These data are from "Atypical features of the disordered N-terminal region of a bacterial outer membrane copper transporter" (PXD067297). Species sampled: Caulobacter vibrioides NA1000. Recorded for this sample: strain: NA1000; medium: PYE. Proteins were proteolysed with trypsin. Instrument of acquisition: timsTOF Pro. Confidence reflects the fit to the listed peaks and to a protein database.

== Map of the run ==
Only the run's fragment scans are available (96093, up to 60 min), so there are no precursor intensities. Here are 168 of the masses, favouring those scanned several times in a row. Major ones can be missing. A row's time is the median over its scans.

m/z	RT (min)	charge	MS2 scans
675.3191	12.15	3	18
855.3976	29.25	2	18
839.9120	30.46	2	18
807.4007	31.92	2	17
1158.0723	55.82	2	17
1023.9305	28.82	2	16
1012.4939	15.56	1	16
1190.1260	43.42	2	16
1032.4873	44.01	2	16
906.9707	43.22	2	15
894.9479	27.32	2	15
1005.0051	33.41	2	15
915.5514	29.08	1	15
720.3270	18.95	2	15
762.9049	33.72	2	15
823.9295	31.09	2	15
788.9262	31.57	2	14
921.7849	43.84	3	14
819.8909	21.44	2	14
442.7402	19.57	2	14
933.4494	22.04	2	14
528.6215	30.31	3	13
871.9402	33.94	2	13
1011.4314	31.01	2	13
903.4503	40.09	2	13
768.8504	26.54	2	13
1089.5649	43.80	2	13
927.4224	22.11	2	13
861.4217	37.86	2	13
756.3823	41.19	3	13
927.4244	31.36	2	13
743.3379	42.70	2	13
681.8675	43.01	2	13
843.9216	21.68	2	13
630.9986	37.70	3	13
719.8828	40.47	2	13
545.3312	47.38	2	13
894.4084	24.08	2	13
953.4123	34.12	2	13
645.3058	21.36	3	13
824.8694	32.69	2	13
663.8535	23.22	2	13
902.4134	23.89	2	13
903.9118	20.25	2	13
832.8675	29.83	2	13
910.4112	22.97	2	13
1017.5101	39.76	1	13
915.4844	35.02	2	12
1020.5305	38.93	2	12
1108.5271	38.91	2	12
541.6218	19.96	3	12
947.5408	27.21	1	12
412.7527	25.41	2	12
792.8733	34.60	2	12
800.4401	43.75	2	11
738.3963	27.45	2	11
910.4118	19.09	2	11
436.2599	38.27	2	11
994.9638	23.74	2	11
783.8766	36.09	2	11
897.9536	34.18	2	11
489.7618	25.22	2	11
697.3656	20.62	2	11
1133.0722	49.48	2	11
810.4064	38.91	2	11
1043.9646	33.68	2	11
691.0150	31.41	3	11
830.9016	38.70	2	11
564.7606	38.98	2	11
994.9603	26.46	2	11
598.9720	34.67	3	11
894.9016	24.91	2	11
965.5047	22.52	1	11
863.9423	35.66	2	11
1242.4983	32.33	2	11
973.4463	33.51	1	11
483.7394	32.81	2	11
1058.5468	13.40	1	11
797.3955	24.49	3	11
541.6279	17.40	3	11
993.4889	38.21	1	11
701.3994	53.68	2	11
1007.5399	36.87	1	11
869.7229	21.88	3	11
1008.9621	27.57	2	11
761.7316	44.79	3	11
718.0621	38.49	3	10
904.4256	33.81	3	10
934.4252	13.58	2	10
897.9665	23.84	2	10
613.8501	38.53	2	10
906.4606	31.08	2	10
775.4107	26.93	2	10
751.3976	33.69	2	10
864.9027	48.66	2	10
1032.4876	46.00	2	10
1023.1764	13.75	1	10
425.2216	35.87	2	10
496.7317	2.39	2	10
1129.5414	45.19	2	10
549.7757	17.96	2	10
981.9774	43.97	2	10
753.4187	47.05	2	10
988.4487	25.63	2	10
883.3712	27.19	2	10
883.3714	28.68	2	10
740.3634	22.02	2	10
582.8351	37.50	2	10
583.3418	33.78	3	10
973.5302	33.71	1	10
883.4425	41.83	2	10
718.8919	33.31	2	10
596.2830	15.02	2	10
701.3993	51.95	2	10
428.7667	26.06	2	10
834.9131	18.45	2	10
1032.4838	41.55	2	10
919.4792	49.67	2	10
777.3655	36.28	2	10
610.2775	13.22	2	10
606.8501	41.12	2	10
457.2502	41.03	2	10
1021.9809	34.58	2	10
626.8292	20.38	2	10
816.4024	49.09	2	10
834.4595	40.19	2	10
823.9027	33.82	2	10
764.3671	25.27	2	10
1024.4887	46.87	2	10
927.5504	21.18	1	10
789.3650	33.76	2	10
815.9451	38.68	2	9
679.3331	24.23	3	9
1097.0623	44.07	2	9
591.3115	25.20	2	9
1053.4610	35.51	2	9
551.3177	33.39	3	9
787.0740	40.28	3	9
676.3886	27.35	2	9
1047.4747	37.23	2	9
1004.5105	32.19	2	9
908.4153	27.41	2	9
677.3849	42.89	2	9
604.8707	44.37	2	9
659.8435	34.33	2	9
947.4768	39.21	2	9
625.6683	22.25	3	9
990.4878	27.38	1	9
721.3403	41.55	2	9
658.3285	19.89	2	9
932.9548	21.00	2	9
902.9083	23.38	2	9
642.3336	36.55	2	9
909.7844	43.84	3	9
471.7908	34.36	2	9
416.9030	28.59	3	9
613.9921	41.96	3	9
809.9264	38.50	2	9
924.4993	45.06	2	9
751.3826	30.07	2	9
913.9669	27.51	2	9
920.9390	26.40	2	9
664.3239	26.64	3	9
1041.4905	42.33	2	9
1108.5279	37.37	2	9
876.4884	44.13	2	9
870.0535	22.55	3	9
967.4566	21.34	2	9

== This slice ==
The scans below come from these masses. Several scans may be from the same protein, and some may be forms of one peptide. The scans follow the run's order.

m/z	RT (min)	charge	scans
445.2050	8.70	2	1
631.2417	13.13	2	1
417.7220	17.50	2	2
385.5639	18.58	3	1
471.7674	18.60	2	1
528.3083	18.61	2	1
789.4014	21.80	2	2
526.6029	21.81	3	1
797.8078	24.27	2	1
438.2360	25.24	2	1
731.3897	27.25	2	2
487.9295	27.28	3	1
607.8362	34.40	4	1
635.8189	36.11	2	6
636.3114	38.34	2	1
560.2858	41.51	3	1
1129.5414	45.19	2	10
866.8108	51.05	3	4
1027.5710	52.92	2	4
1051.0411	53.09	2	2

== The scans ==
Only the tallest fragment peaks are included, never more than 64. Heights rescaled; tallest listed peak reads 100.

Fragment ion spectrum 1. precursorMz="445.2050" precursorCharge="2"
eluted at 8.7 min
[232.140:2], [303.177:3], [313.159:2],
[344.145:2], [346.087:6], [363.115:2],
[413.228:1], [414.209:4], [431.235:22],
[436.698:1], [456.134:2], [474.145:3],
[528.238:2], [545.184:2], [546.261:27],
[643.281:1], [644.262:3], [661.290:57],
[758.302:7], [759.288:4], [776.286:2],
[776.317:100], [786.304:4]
Explained peaks:
  232.140 y2
  303.177 y3
  344.145 b3
  346.087 internal DDD
  413.228 y4-H2O
  414.209 y4-NH3
  431.235 y4
  474.145 internal DDDQ
  546.261 y5
  643.281 y6-H2O
  644.262 y6-NH3
  661.290 y6
  758.302 y7-H2O
  759.288 y7-NH3
  776.317 y7
First choice: IDDDQAGR
Probability correct: 99%
Could also be: -

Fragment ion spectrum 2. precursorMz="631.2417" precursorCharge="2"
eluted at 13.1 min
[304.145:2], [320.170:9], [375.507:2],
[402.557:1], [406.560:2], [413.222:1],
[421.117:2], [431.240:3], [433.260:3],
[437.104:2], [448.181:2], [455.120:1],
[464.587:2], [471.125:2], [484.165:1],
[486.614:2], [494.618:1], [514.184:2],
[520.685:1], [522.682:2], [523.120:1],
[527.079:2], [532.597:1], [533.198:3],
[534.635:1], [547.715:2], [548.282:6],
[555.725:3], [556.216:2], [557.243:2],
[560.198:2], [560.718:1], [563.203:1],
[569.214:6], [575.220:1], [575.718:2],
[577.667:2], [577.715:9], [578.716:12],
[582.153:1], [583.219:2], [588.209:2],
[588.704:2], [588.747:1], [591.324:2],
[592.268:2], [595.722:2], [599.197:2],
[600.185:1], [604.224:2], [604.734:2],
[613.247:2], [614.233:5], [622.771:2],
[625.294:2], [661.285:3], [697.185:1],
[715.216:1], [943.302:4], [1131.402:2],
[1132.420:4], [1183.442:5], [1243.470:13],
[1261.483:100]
Explained peaks:
  320.170 b2
  413.222 y4-H2O
  431.240 y4
  433.260 b3
  548.282 b4
  697.185 y6-NH3
  1261.483 precursor
First choice: YRIDDDQAGR plus an iron(III) ion in place of three protons (+52.911 Da), site not determined
Probability correct: 25%
Could also be: other (75%)

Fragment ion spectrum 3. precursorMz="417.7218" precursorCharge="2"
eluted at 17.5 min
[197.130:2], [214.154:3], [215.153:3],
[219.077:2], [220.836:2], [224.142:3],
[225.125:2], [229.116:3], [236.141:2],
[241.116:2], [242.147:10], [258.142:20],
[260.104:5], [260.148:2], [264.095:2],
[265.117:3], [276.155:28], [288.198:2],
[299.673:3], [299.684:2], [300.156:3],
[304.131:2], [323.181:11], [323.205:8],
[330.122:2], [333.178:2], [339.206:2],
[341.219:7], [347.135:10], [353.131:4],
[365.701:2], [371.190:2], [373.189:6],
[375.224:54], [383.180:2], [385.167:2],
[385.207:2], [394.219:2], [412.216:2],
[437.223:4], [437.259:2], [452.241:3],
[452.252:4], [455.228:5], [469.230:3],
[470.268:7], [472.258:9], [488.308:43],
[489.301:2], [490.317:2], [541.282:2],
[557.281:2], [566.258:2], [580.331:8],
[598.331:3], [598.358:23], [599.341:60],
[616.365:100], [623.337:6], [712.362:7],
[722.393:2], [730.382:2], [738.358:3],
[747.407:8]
Explained peaks:
  219.077 b2
  229.116 internal VE
  236.141 y4-NH3++
  258.142 y2-H2O
  260.104 internal MQ
  276.155 y2
  299.684 y5-H2O++
  341.219 internal QIV
  347.135 b3
  373.189 internal MQI
  375.224 y3
  472.258 internal MQIV
  488.308 y4
  541.282 b5-H2O
  598.358 y5-H2O
  599.341 y5-NH3
  616.365 y5
  730.382 y6-NH3
  747.407 y6
First choice: SMQIVEK
Probability correct: 99%
Could also be: -

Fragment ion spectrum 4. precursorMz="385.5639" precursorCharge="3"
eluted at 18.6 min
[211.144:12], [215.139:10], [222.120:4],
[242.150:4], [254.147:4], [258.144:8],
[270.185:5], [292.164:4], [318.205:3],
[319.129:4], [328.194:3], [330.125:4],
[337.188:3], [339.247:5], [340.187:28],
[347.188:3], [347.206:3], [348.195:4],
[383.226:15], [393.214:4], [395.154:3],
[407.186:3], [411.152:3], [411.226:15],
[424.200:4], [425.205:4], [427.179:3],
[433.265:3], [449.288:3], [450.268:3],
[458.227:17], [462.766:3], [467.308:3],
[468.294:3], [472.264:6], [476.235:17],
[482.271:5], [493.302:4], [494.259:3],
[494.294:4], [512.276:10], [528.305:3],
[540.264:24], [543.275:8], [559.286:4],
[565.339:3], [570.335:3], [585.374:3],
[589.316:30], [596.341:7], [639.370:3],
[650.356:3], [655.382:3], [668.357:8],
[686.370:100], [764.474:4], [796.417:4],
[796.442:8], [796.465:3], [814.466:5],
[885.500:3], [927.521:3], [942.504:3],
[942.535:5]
Explained peaks:
  211.144 internal PL
  242.150 internal LGA
  258.144 y2-H2O
  270.185 b3
  340.187 internal PLE
  347.188 y3
  411.226 internal PLEA
  458.227 y4-H2O
  462.766 y9-H2O++
  476.235 y4
  528.305 y10++
  540.264 internal PLEAE
  589.316 y5
  668.357 y6-H2O
  686.370 y6
  796.465 y7-H2O
  814.466 y7
  885.500 y8
  942.535 y9
First choice: VLGAKPLEAEK
Probability correct: 99%
Could also be: -

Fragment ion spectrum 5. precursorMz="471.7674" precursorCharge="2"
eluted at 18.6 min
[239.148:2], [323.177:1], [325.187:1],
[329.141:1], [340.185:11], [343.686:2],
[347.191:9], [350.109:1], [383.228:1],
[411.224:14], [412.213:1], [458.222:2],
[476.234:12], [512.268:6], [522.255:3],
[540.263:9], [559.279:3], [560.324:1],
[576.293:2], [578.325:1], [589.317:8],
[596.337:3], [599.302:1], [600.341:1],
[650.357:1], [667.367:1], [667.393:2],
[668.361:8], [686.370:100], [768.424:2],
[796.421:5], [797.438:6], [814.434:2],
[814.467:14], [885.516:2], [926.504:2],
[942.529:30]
Relative to scan 4, the neutral mass is about 212.15 Da lighter. The peaks in common include that scan's y3, y4, y5, y6, y7 and y8.
Explained peaks:
  239.148 b3-H2O
  325.187 b7-H2O++
  340.185 internal PLE
  343.686 y6++
  347.191 y3
  411.224 internal PLEA
  458.222 y4-H2O
  476.234 y4
  540.263 internal PLEAE
  578.325 b6-H2O
  589.317 y5
  596.337 b6
  650.357 b7-NH3
  667.367 b7
  668.361 y6-H2O
  686.370 y6
  768.424 a8
  796.421 b8
  797.438 y7-NH3
  814.467 y7
  885.516 y8
  942.529 precursor
First choice: GAKPLEAEK
Probability correct: 99%
Could also be: -

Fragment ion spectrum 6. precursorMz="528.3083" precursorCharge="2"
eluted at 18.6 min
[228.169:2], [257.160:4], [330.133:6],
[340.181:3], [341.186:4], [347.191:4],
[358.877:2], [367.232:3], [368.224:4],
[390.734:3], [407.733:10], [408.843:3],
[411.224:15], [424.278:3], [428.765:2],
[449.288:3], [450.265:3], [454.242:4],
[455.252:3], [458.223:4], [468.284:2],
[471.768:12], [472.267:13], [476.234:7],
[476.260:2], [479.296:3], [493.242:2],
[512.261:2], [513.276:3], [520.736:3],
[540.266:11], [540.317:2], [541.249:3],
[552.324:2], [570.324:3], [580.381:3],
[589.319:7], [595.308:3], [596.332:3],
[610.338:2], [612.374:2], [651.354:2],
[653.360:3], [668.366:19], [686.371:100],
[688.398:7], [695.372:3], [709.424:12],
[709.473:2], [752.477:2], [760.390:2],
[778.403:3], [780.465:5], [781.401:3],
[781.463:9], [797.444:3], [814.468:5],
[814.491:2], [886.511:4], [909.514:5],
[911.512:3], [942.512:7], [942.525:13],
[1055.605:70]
Against scan 4, this peptide measures about 99.07 Da lighter. The peaks in common include scan 4's y3, y4, y5, y6, y7 and y9.
Explained peaks:
  257.160 internal GAK
  347.191 y3
  390.734 b8++
  407.733 y7++
  411.224 internal PLEA
  449.288 b5-H2O
  450.265 b5-NH3
  455.252 b9++
  458.223 y4-H2O
  468.284 internal KPLE
  471.768 y9++
  472.267 y9++ isotope
  476.234 y4
  540.266 internal PLEAE
  580.381 b6
  589.319 y5
  668.366 y6-H2O
  686.371 y6
  709.424 b7
  780.465 b8
  797.444 y7-NH3
  814.468 y7
  909.514 b9
  942.525 y9
  1055.605 precursor
First choice: LGAKPLEAEK
Probability correct: 99%
Could also be: -

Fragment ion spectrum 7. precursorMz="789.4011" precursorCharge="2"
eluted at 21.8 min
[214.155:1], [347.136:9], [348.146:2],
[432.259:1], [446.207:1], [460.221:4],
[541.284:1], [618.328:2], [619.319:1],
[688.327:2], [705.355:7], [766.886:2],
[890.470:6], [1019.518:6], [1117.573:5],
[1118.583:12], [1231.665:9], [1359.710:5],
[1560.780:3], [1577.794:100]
Relative to scan 3, this peptide measures about 743.36 Da heavier. Recurring here: that scan's b3. Shifted by that mass: scan 3's y2 to 1019.518 (y9 here), y3 to 1118.583 (y10 here), y4 to 1231.665 (y11 here), y5 to 1359.710 (y12 here).
Explained peaks:
  347.136 b3
  432.259 y4
  460.221 b4
  541.284 b5-H2O
  618.328 y6
  688.327 b6
  705.355 y7
  890.470 y8
  1019.518 y9
  1118.583 y10
  1231.665 y11
  1359.710 y12
  1577.794 precursor
First choice: SMQIVEK[Carbamidomethyl]SGEGLSR
Probability correct: 75%
Could also be: other (25%)

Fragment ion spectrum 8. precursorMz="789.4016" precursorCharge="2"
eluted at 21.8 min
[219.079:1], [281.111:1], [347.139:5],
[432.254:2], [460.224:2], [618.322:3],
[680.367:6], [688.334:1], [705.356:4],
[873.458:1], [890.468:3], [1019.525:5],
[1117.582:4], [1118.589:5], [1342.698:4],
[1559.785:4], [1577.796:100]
Compared with scan 3, the neutral mass is about 743.36 Da heavier. Recurring here: scan 3's b2 and b3. Shifted by that mass: that scan's y2 to 1019.525 (y9 here), y3 to 1118.589 (y10 here).
Explained peaks:
  219.079 b2
  347.139 b3
  432.254 y4
  460.224 b4
  618.322 y6
  680.367 y12++
  688.334 b6
  705.356 y7
  873.458 b7
  890.468 y8
  1019.525 y9
  1118.589 y10
  1342.698 y12-NH3
  1577.796 precursor
First choice: SMQIVEK[Carbamidomethyl]SGEGLSR
Probability correct: 90%
Could also be: -

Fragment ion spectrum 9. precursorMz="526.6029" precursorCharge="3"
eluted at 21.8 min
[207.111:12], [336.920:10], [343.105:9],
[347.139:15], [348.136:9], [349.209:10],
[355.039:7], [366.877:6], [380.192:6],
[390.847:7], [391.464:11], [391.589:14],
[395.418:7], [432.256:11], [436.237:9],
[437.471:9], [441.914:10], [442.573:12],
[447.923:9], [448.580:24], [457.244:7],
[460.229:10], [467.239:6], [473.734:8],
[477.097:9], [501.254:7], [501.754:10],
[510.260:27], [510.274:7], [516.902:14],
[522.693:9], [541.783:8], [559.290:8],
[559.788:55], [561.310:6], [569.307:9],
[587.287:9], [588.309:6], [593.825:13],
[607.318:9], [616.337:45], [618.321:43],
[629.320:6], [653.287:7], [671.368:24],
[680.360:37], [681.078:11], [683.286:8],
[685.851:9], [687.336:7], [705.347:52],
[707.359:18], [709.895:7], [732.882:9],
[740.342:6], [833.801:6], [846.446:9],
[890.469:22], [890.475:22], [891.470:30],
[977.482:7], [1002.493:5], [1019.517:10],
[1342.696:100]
Same neutral mass as scan 8, at another charge and at about the same time. Recurring here: scan 8's b3, b4, y4, y6, y7, y8, y9 and y12++.
Explained peaks:
  347.139 b3
  432.256 y4
  460.229 b4
  501.254 y9-H2O++
  501.754 y9-NH3++
  510.260 y9++
  559.290 b5
  559.788 y10++
  616.337 y11++
  618.321 y6
  671.368 y12-H2O++
  680.360 y12++
  687.336 y7-H2O
  705.347 y7
  890.469 y8
  1002.493 y9-NH3
  1019.517 y9
  1342.696 y12-NH3
First choice: SMQIVEK[Carbamidomethyl]SGEGLSR
Probability correct: 75%
Could also be: other (25%)

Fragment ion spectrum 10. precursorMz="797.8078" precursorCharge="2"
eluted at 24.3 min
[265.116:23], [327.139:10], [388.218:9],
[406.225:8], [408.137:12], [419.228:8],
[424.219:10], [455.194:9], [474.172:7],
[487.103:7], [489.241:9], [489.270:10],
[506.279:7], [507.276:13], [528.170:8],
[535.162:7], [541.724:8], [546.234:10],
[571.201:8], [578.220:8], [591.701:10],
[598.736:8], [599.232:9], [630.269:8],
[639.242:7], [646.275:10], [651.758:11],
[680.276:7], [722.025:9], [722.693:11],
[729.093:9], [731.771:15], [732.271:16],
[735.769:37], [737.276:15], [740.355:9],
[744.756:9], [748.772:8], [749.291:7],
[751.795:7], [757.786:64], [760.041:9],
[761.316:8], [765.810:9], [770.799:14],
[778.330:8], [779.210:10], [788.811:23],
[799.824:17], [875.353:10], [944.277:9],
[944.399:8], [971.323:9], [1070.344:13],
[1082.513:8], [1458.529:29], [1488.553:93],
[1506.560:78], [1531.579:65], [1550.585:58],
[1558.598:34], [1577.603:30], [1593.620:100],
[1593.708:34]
Explained peaks:
  265.116 a2
  388.218 y4-H2O
  406.225 y4
  408.137 b3
  489.270 y5-H2O
  507.276 y5
  571.201 b4
  651.758 y12++
  779.210 b6-H2O
  788.811 precursor-H2O++
  944.277 b7
  1070.344 b9-H2O
First choice: YEDYSDFGSTTTGK with an aluminium ion in place of three protons (+23.958 Da) (unlocalised)
Probability correct: 40%
Could also be: other (60%)

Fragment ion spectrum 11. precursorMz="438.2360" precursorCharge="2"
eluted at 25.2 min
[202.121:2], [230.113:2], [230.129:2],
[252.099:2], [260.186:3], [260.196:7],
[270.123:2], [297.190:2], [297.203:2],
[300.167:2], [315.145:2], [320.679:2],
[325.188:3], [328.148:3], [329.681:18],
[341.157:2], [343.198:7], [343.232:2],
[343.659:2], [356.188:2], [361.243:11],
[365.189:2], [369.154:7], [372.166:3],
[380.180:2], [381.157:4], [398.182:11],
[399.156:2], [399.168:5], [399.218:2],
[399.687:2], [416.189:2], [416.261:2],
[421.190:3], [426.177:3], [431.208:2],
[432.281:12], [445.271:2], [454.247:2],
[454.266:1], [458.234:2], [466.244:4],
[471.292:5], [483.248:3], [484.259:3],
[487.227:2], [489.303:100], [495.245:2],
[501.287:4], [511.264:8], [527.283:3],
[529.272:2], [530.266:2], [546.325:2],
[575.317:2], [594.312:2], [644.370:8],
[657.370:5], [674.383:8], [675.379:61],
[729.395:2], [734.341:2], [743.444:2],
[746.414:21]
Explained peaks:
  230.113 internal GAT
  260.196 y2
  315.145 internal AWG
  329.681 y6-NH3++
  343.198 internal GATL
  343.232 y3-H2O
  361.243 y3
  369.154 b3-H2O
  416.189 internal WGAT
  426.177 b4-H2O
  432.281 y4
  471.292 y5-H2O
  489.303 y5
  657.370 y6-H2O
  675.379 y6
  729.395 y7-NH3
  746.414 y7
First choice: EAWGATLK
Probability correct: 99%
Could also be: -

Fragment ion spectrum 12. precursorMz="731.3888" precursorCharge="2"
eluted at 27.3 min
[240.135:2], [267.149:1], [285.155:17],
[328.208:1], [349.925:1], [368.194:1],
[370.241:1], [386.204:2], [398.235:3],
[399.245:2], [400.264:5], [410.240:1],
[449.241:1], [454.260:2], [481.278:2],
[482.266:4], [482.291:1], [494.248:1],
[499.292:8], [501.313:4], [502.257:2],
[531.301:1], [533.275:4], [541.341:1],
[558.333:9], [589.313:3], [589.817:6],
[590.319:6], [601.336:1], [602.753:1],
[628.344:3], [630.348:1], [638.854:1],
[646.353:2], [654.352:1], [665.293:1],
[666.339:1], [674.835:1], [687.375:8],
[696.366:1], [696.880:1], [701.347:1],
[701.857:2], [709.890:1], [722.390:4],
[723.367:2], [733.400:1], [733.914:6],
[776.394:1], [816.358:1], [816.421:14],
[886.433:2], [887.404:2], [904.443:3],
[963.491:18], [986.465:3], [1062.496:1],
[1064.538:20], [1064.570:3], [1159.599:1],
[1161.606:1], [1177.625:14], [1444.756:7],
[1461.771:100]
Explained peaks:
  267.149 b3-H2O
  285.155 b3
  398.235 b4
  400.264 y3
  481.278 b5-H2O
  482.266 b5-NH3
  499.292 b5
  501.313 y4
  558.333 y5
  589.313 y10++
  628.344 b6-H2O
  638.854 y11++
  646.353 b6
  687.375 y6
  722.390 precursor-H2O++
  816.421 y7
  886.433 b8-H2O
  887.404 b8-NH3
  904.443 b8
  963.491 y8
  1062.496 b10
  1064.538 y9
  1159.599 y10-H2O
  1177.625 y10
  1461.771 precursor
First choice: ANVLTFEEGTPKR
Probability correct: 99%
Could also be: -

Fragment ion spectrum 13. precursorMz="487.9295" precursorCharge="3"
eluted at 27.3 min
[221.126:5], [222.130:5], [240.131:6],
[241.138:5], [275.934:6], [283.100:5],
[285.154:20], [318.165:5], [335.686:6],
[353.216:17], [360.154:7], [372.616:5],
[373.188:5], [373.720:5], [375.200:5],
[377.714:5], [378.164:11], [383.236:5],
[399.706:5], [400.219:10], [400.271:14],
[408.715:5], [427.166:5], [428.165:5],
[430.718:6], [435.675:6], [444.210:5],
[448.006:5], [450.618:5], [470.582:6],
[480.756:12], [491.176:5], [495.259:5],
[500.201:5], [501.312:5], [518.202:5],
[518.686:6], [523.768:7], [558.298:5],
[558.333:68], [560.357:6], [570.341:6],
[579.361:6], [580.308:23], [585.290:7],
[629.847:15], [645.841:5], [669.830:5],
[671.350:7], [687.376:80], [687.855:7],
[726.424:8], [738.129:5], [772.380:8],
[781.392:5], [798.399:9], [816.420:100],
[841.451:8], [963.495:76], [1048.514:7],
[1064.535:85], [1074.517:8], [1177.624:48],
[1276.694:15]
The same neutral mass as scan 12, in a different charge state and at about the same time. Recurring here: scan 12's y3, y4, y5, y6, y7, y8, y9 and y10.
Explained peaks:
  285.154 b3
  335.686 y6-NH3++
  360.154 internal TFE-H2O
  378.164 internal TFE
  383.236 y3-NH3
  399.706 y7-H2O++
  400.271 y3
  408.715 y7++
  501.312 y4
  523.768 y9-H2O++
  558.333 y5
  580.308 y10-H2O++
  629.847 y11-H2O++
  687.376 y6
  798.399 y7-H2O
  816.420 y7
  963.495 y8
  1064.535 y9
  1177.624 y10
  1276.694 y11
First choice: ANVLTFEEGTPKR
Probability correct: 99%
Could also be: -

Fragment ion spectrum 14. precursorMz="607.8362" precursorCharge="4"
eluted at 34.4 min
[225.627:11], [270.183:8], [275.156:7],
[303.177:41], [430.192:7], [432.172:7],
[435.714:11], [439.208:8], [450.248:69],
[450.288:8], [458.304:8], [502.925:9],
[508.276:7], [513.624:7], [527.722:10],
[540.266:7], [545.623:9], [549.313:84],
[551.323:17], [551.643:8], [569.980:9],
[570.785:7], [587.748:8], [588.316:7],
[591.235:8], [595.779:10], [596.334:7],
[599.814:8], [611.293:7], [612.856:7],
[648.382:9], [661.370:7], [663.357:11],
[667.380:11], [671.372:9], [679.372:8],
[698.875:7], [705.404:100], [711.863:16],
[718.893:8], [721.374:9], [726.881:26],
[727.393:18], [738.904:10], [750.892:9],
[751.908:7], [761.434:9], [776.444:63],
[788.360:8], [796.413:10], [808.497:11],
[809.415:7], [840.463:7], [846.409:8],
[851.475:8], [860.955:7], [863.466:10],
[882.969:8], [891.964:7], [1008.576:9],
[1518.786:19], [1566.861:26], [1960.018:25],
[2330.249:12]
Explained peaks:
  225.627 y3++
  270.183 b3
  275.156 y4++
  303.177 y2
  430.192 internal SDNL
  450.248 y3
  540.266 internal PLEAE
  549.313 y4
  551.643 b16+++
  648.382 y5
  705.404 y6
  726.881 b14++
  776.444 y7
  808.497 b8
  863.466 y8
  1008.576 b10
  1960.018 y18
First choice: VLGAKPLEAEKSDNLSAGVVFQR
Probability correct: 99%
Could also be: -

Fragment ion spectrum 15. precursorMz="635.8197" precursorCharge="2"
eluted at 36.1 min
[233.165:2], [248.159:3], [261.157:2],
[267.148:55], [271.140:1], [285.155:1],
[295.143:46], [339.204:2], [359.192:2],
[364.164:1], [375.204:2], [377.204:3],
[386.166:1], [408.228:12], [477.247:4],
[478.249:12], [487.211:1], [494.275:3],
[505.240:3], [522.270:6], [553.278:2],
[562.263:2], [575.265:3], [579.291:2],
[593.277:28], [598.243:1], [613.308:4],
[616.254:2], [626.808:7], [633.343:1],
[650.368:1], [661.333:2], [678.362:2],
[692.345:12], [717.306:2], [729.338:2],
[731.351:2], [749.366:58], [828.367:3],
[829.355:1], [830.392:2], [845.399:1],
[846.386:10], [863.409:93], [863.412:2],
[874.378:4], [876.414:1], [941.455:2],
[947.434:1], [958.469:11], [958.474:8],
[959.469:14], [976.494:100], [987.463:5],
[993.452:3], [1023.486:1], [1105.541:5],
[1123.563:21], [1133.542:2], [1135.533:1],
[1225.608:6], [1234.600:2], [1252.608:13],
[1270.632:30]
Explained peaks:
  233.165 internal FL-CO
  248.159 y2
  261.157 internal FL
  267.148 a2
  271.140 internal NGV
  285.155 internal LNG
  295.143 b2
  359.192 y3-H2O
  375.204 internal FLN
  377.204 y3
  386.166 internal NGVD
  408.228 b3
  478.249 y4
  494.275 a4
  505.240 b4-NH3
  522.270 b4
  553.278 y10-H2O++
  562.263 b5-NH3
  575.265 y5-H2O
  579.291 b5
  593.277 y5
  626.808 precursor-H2O++
  650.368 a6
  661.333 b6-NH3
  678.362 b6
  692.345 y6
  731.351 y7-H2O
  749.366 y7
  845.399 y8-H2O
  846.386 y8-NH3
  863.409 y8
  958.474 y9-H2O
  959.469 y9-NH3
  976.494 y9
  1023.486 b9
  1105.541 y10-H2O
  1123.563 y10
  1270.632 precursor
First choice: FFLNGVDTETK
Probability correct: 99%
Could also be: -

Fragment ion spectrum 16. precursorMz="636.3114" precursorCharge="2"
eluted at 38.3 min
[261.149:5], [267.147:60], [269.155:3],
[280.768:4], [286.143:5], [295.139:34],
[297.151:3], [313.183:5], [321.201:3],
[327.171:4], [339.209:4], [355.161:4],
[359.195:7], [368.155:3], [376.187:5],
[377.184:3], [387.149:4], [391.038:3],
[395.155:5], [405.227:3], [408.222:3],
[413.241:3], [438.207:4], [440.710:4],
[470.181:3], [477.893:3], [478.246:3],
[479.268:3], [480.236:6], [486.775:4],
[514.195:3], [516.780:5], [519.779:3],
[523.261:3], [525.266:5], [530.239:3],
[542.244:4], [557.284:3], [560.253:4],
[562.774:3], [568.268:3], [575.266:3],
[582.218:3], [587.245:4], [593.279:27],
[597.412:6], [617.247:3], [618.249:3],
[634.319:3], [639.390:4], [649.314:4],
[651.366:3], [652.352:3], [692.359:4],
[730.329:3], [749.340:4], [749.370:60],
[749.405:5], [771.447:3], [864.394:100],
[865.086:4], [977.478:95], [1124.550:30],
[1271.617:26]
Against scan 15, the neutral mass is about 0.98 Da heavier. The peaks in common include scan 15's b2, b3, y4, y5, y6 and y7. Shifted by that mass: that scan's b4 to 523.261, y8 to 864.394, y9 to 977.478, y10 to 1124.550.
Explained peaks:
  267.147 a2
  295.139 b2
  359.195 y3-H2O
  376.187 internal FLN[Deamidated]
  387.149 internal N[Deamidated]GVD
  408.222 b3
  478.246 y4
  480.236 y9-H2O++
  523.261 b4
  562.774 y10++
  575.266 y5-H2O
  593.279 y5
  692.359 y6
  749.370 y7
  864.394 y8
  977.478 y9
  1124.550 y10
  1271.617 precursor
First choice: FFLN[Deamidated]GVDTETK
Probability correct: 99%
Could also be: -

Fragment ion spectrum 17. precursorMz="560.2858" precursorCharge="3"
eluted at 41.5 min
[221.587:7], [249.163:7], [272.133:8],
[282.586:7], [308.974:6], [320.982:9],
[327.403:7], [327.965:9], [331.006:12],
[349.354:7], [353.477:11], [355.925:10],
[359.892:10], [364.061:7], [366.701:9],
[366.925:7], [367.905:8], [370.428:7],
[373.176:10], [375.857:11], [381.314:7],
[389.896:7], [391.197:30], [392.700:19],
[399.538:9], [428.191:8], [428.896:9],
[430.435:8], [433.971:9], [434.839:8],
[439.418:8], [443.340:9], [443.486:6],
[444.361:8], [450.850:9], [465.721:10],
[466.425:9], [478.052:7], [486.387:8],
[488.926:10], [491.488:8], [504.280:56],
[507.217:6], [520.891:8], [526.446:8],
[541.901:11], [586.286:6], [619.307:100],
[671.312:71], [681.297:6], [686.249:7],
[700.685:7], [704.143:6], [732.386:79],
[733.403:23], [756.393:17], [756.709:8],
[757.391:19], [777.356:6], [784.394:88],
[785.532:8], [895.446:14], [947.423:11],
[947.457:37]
Explained peaks:
  272.133 b2
  366.701 y6++
  373.176 y3-H2O
  391.197 y3
  392.700 b7++
  465.721 b8-NH3++
  504.280 y4
  619.307 y5
  671.312 b6
  732.386 y6
  784.394 b7
  895.446 y7
  947.457 b8
First choice: DRDNIGLYLDLESR
Probability correct: 99%
Could also be: -

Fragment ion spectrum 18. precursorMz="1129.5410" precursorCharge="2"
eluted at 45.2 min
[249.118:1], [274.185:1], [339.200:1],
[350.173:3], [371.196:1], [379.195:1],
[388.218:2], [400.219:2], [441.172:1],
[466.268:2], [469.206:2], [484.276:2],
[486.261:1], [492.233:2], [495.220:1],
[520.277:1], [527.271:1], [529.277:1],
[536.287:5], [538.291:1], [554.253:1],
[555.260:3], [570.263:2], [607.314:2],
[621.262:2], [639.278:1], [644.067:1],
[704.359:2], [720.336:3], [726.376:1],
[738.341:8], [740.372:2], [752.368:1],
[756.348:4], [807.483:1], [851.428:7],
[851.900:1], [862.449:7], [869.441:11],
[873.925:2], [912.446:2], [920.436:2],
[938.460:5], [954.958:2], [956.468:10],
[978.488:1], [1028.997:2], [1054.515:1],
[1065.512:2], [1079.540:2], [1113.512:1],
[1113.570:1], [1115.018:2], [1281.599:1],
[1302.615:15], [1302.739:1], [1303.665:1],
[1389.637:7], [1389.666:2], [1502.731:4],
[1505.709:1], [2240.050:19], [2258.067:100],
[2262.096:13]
Explained peaks:
  274.185 y2
  350.173 b3
  441.172 internal PNND
  469.206 internal TFYG
  495.220 b4-H2O
  536.287 y4
  570.263 b5
  607.314 y5
  639.278 b6-H2O
  738.341 b7-H2O
  756.348 b7
  851.428 b8-H2O
  862.449 y8
  869.441 b8
  938.460 b9-H2O
  954.958 y18++
  956.468 b9
  1281.599 b12
  1302.615 y12
  1389.637 y13
  1502.731 y14
  2258.067 precursor
First choice: TTFYGSVLSPNNDPTGAFDVR
Probability correct: 99%
Could also be: -

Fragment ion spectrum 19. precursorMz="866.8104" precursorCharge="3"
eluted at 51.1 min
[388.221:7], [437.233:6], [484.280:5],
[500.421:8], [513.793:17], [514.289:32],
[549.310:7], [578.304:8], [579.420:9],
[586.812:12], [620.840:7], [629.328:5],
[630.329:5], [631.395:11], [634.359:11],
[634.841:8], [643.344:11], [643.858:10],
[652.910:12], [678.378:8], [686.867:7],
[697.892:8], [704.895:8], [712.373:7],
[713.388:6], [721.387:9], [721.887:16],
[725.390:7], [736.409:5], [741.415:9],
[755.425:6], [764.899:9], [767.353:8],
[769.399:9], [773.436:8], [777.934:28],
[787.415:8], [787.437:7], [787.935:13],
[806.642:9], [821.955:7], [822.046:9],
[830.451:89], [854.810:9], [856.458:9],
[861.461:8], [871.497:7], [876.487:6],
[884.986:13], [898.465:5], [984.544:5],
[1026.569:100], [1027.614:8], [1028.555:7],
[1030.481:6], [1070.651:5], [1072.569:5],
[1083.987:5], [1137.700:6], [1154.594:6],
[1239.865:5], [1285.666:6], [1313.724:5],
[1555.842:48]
Explained peaks:
  513.793 y9++
  549.310 y4
  578.304 b11-NH3++
  586.812 b11++
  634.359 b12-H2O++
  634.841 b12-NH3++
  643.344 b12++
  686.867 b13++
  704.895 y13-H2O++
  721.387 b14-H2O++
  755.425 b7
  777.934 b15-H2O++
  830.451 y7
  876.487 b17-NH3++
  884.986 b17++
  1026.569 y9
  1154.594 b11-H2O
  1313.724 y12
  1555.842 b15-NH3
First choice: TDVTKLPTTNTLSSLPVPPSLFNR
Probability correct: 45%
Could also be: TDVTKLPTTNTISSLPVPPSLFNR (45%)

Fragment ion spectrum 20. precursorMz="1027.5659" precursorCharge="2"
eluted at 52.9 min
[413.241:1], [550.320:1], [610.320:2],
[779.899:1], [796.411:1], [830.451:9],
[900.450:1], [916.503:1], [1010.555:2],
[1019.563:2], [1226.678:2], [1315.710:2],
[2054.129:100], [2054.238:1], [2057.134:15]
Explained peaks:
  413.241 b4
  610.320 b6-H2O
  830.451 y7
  1010.555 b10-H2O
  1226.678 y11
  2054.129 precursor
First choice: LPTTNTLSSLPVPPSLFNR
Probability correct: 30%
Could also be: LPTTNTISSLPVPPSLFNR (30%); other (40%)

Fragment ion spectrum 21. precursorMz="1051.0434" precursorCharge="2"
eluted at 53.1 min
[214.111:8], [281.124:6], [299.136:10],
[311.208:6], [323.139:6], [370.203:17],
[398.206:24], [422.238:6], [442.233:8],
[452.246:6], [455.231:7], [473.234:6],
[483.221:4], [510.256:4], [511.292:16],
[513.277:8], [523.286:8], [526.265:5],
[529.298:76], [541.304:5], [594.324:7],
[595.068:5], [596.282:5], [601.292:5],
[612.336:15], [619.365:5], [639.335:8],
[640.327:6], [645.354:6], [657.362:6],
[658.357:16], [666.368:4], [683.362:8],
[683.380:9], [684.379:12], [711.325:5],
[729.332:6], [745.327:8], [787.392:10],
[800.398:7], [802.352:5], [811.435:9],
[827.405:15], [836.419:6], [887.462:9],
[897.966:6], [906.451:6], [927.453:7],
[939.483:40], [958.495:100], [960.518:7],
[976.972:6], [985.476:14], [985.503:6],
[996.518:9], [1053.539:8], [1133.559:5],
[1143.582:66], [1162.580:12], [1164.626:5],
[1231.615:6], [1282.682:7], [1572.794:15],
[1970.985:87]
Explained peaks:
  281.124 internal PSN-H2O
  299.136 internal PSN
  398.206 internal PSNV
  452.246 b5-H2O
  511.292 y5-H2O
  523.286 b6-H2O
  529.298 y5
  541.304 b6
  594.324 b7-H2O
  612.336 b7
  639.335 y6-H2O
  640.327 y6-NH3
  657.362 y6
  683.380 b8
  787.392 y7-NH3
  811.435 b10
  939.483 b11
  958.495 y9
  996.518 b12
  1143.582 b13
  1162.580 y11
  1572.794 b17
First choice: GPITTAAAGAQGFPGFQPSNVL
Probability correct: 90%
Could also be: -

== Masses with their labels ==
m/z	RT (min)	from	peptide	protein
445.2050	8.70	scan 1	IDDDQAGR	TonB-dependent outer membrane receptor (A0A0H3C848)
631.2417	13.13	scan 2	YRIDDDQAGR with an iron(III) ion in place of three protons (+52.911 Da) (unlocalised) (only a guess)	TonB-dependent outer membrane receptor (A0A0H3C848), if the peptide is right
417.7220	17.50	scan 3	SMQIVEK	tig
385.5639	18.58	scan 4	VLGAKPLEAEK	TonB-dependent outer membrane receptor (A0A0H3C848)
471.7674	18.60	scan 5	GAKPLEAEK	TonB-dependent outer membrane receptor (A0A0H3C848)
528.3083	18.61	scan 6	LGAKPLEAEK	TonB-dependent outer membrane receptor (A0A0H3C848)
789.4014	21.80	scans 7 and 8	SMQIVEK[Carbamidomethyl]SGEGLSR	tig
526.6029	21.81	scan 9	SMQIVEK[Carbamidomethyl]SGEGLSR (uncertain)	tig, if the peptide is right
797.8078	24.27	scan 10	YEDYSDFGSTTTGK + an aluminium ion in place of three protons (+23.958 Da) (site open) (only a guess)	TonB-dependent outer membrane receptor (A0A0H3C848), if the peptide is right
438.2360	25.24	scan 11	EAWGATLK	TonB-dependent outer membrane receptor (A0A0H3C848)
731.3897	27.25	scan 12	ANVLTFEEGTPKR	TonB-dependent outer membrane receptor (A0A0H3C848)
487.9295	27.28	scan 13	ANVLTFEEGTPKR	TonB-dependent outer membrane receptor (A0A0H3C848)
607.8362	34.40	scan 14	VLGAKPLEAEKSDNLSAGVVFQR	TonB-dependent outer membrane receptor (A0A0H3C848)
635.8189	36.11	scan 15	FFLNGVDTETK	TonB-dependent outer membrane receptor (A0A0H3C848)
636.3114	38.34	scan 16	FFLN[Deamidated]GVDTETK	TonB-dependent outer membrane receptor (A0A0H3C848)
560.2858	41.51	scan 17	DRDNIGLYLDLESR	TonB-dependent outer membrane receptor (A0A0H3C848)
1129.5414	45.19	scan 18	TTFYGSVLSPNNDPTGAFDVR	TonB-dependent outer membrane receptor (A0A0H3C848)
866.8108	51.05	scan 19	TDVTKLPTTNTLSSLPVPPSLFNR (I or L uncertain)	TonB-dependent outer membrane receptor (A0A0H3C848)
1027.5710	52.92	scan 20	LPTTNTLSSLPVPPSLFNR (only a guess)	TonB-dependent outer membrane receptor (A0A0H3C848), if the peptide is right
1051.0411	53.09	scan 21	GPITTAAAGAQGFPGFQPSNVL	TonB-dependent outer membrane receptor (A0A0H3C848)

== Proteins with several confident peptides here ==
- Scans 1, 4, 5, 6, 11, 12, 13, 14, 15, 16, 17, 18, 19 and 21: 12 peptides of TonB-dependent outer membrane receptor (CCNA_01738, A0A0H3C848). These scans cover residues 428-449, 452-465, 553-575, 626-636, 646-653, 665-701 and 712-740 of its 809 residues. Scans 2, 10 and 20 may belong here too.
- Scans 3 and 8: 2 peptides of Trigger factor (tig, A0A290MI45). These scans cover residues 2-15 of its 454 residues. Scans 7 and 9 may belong here too.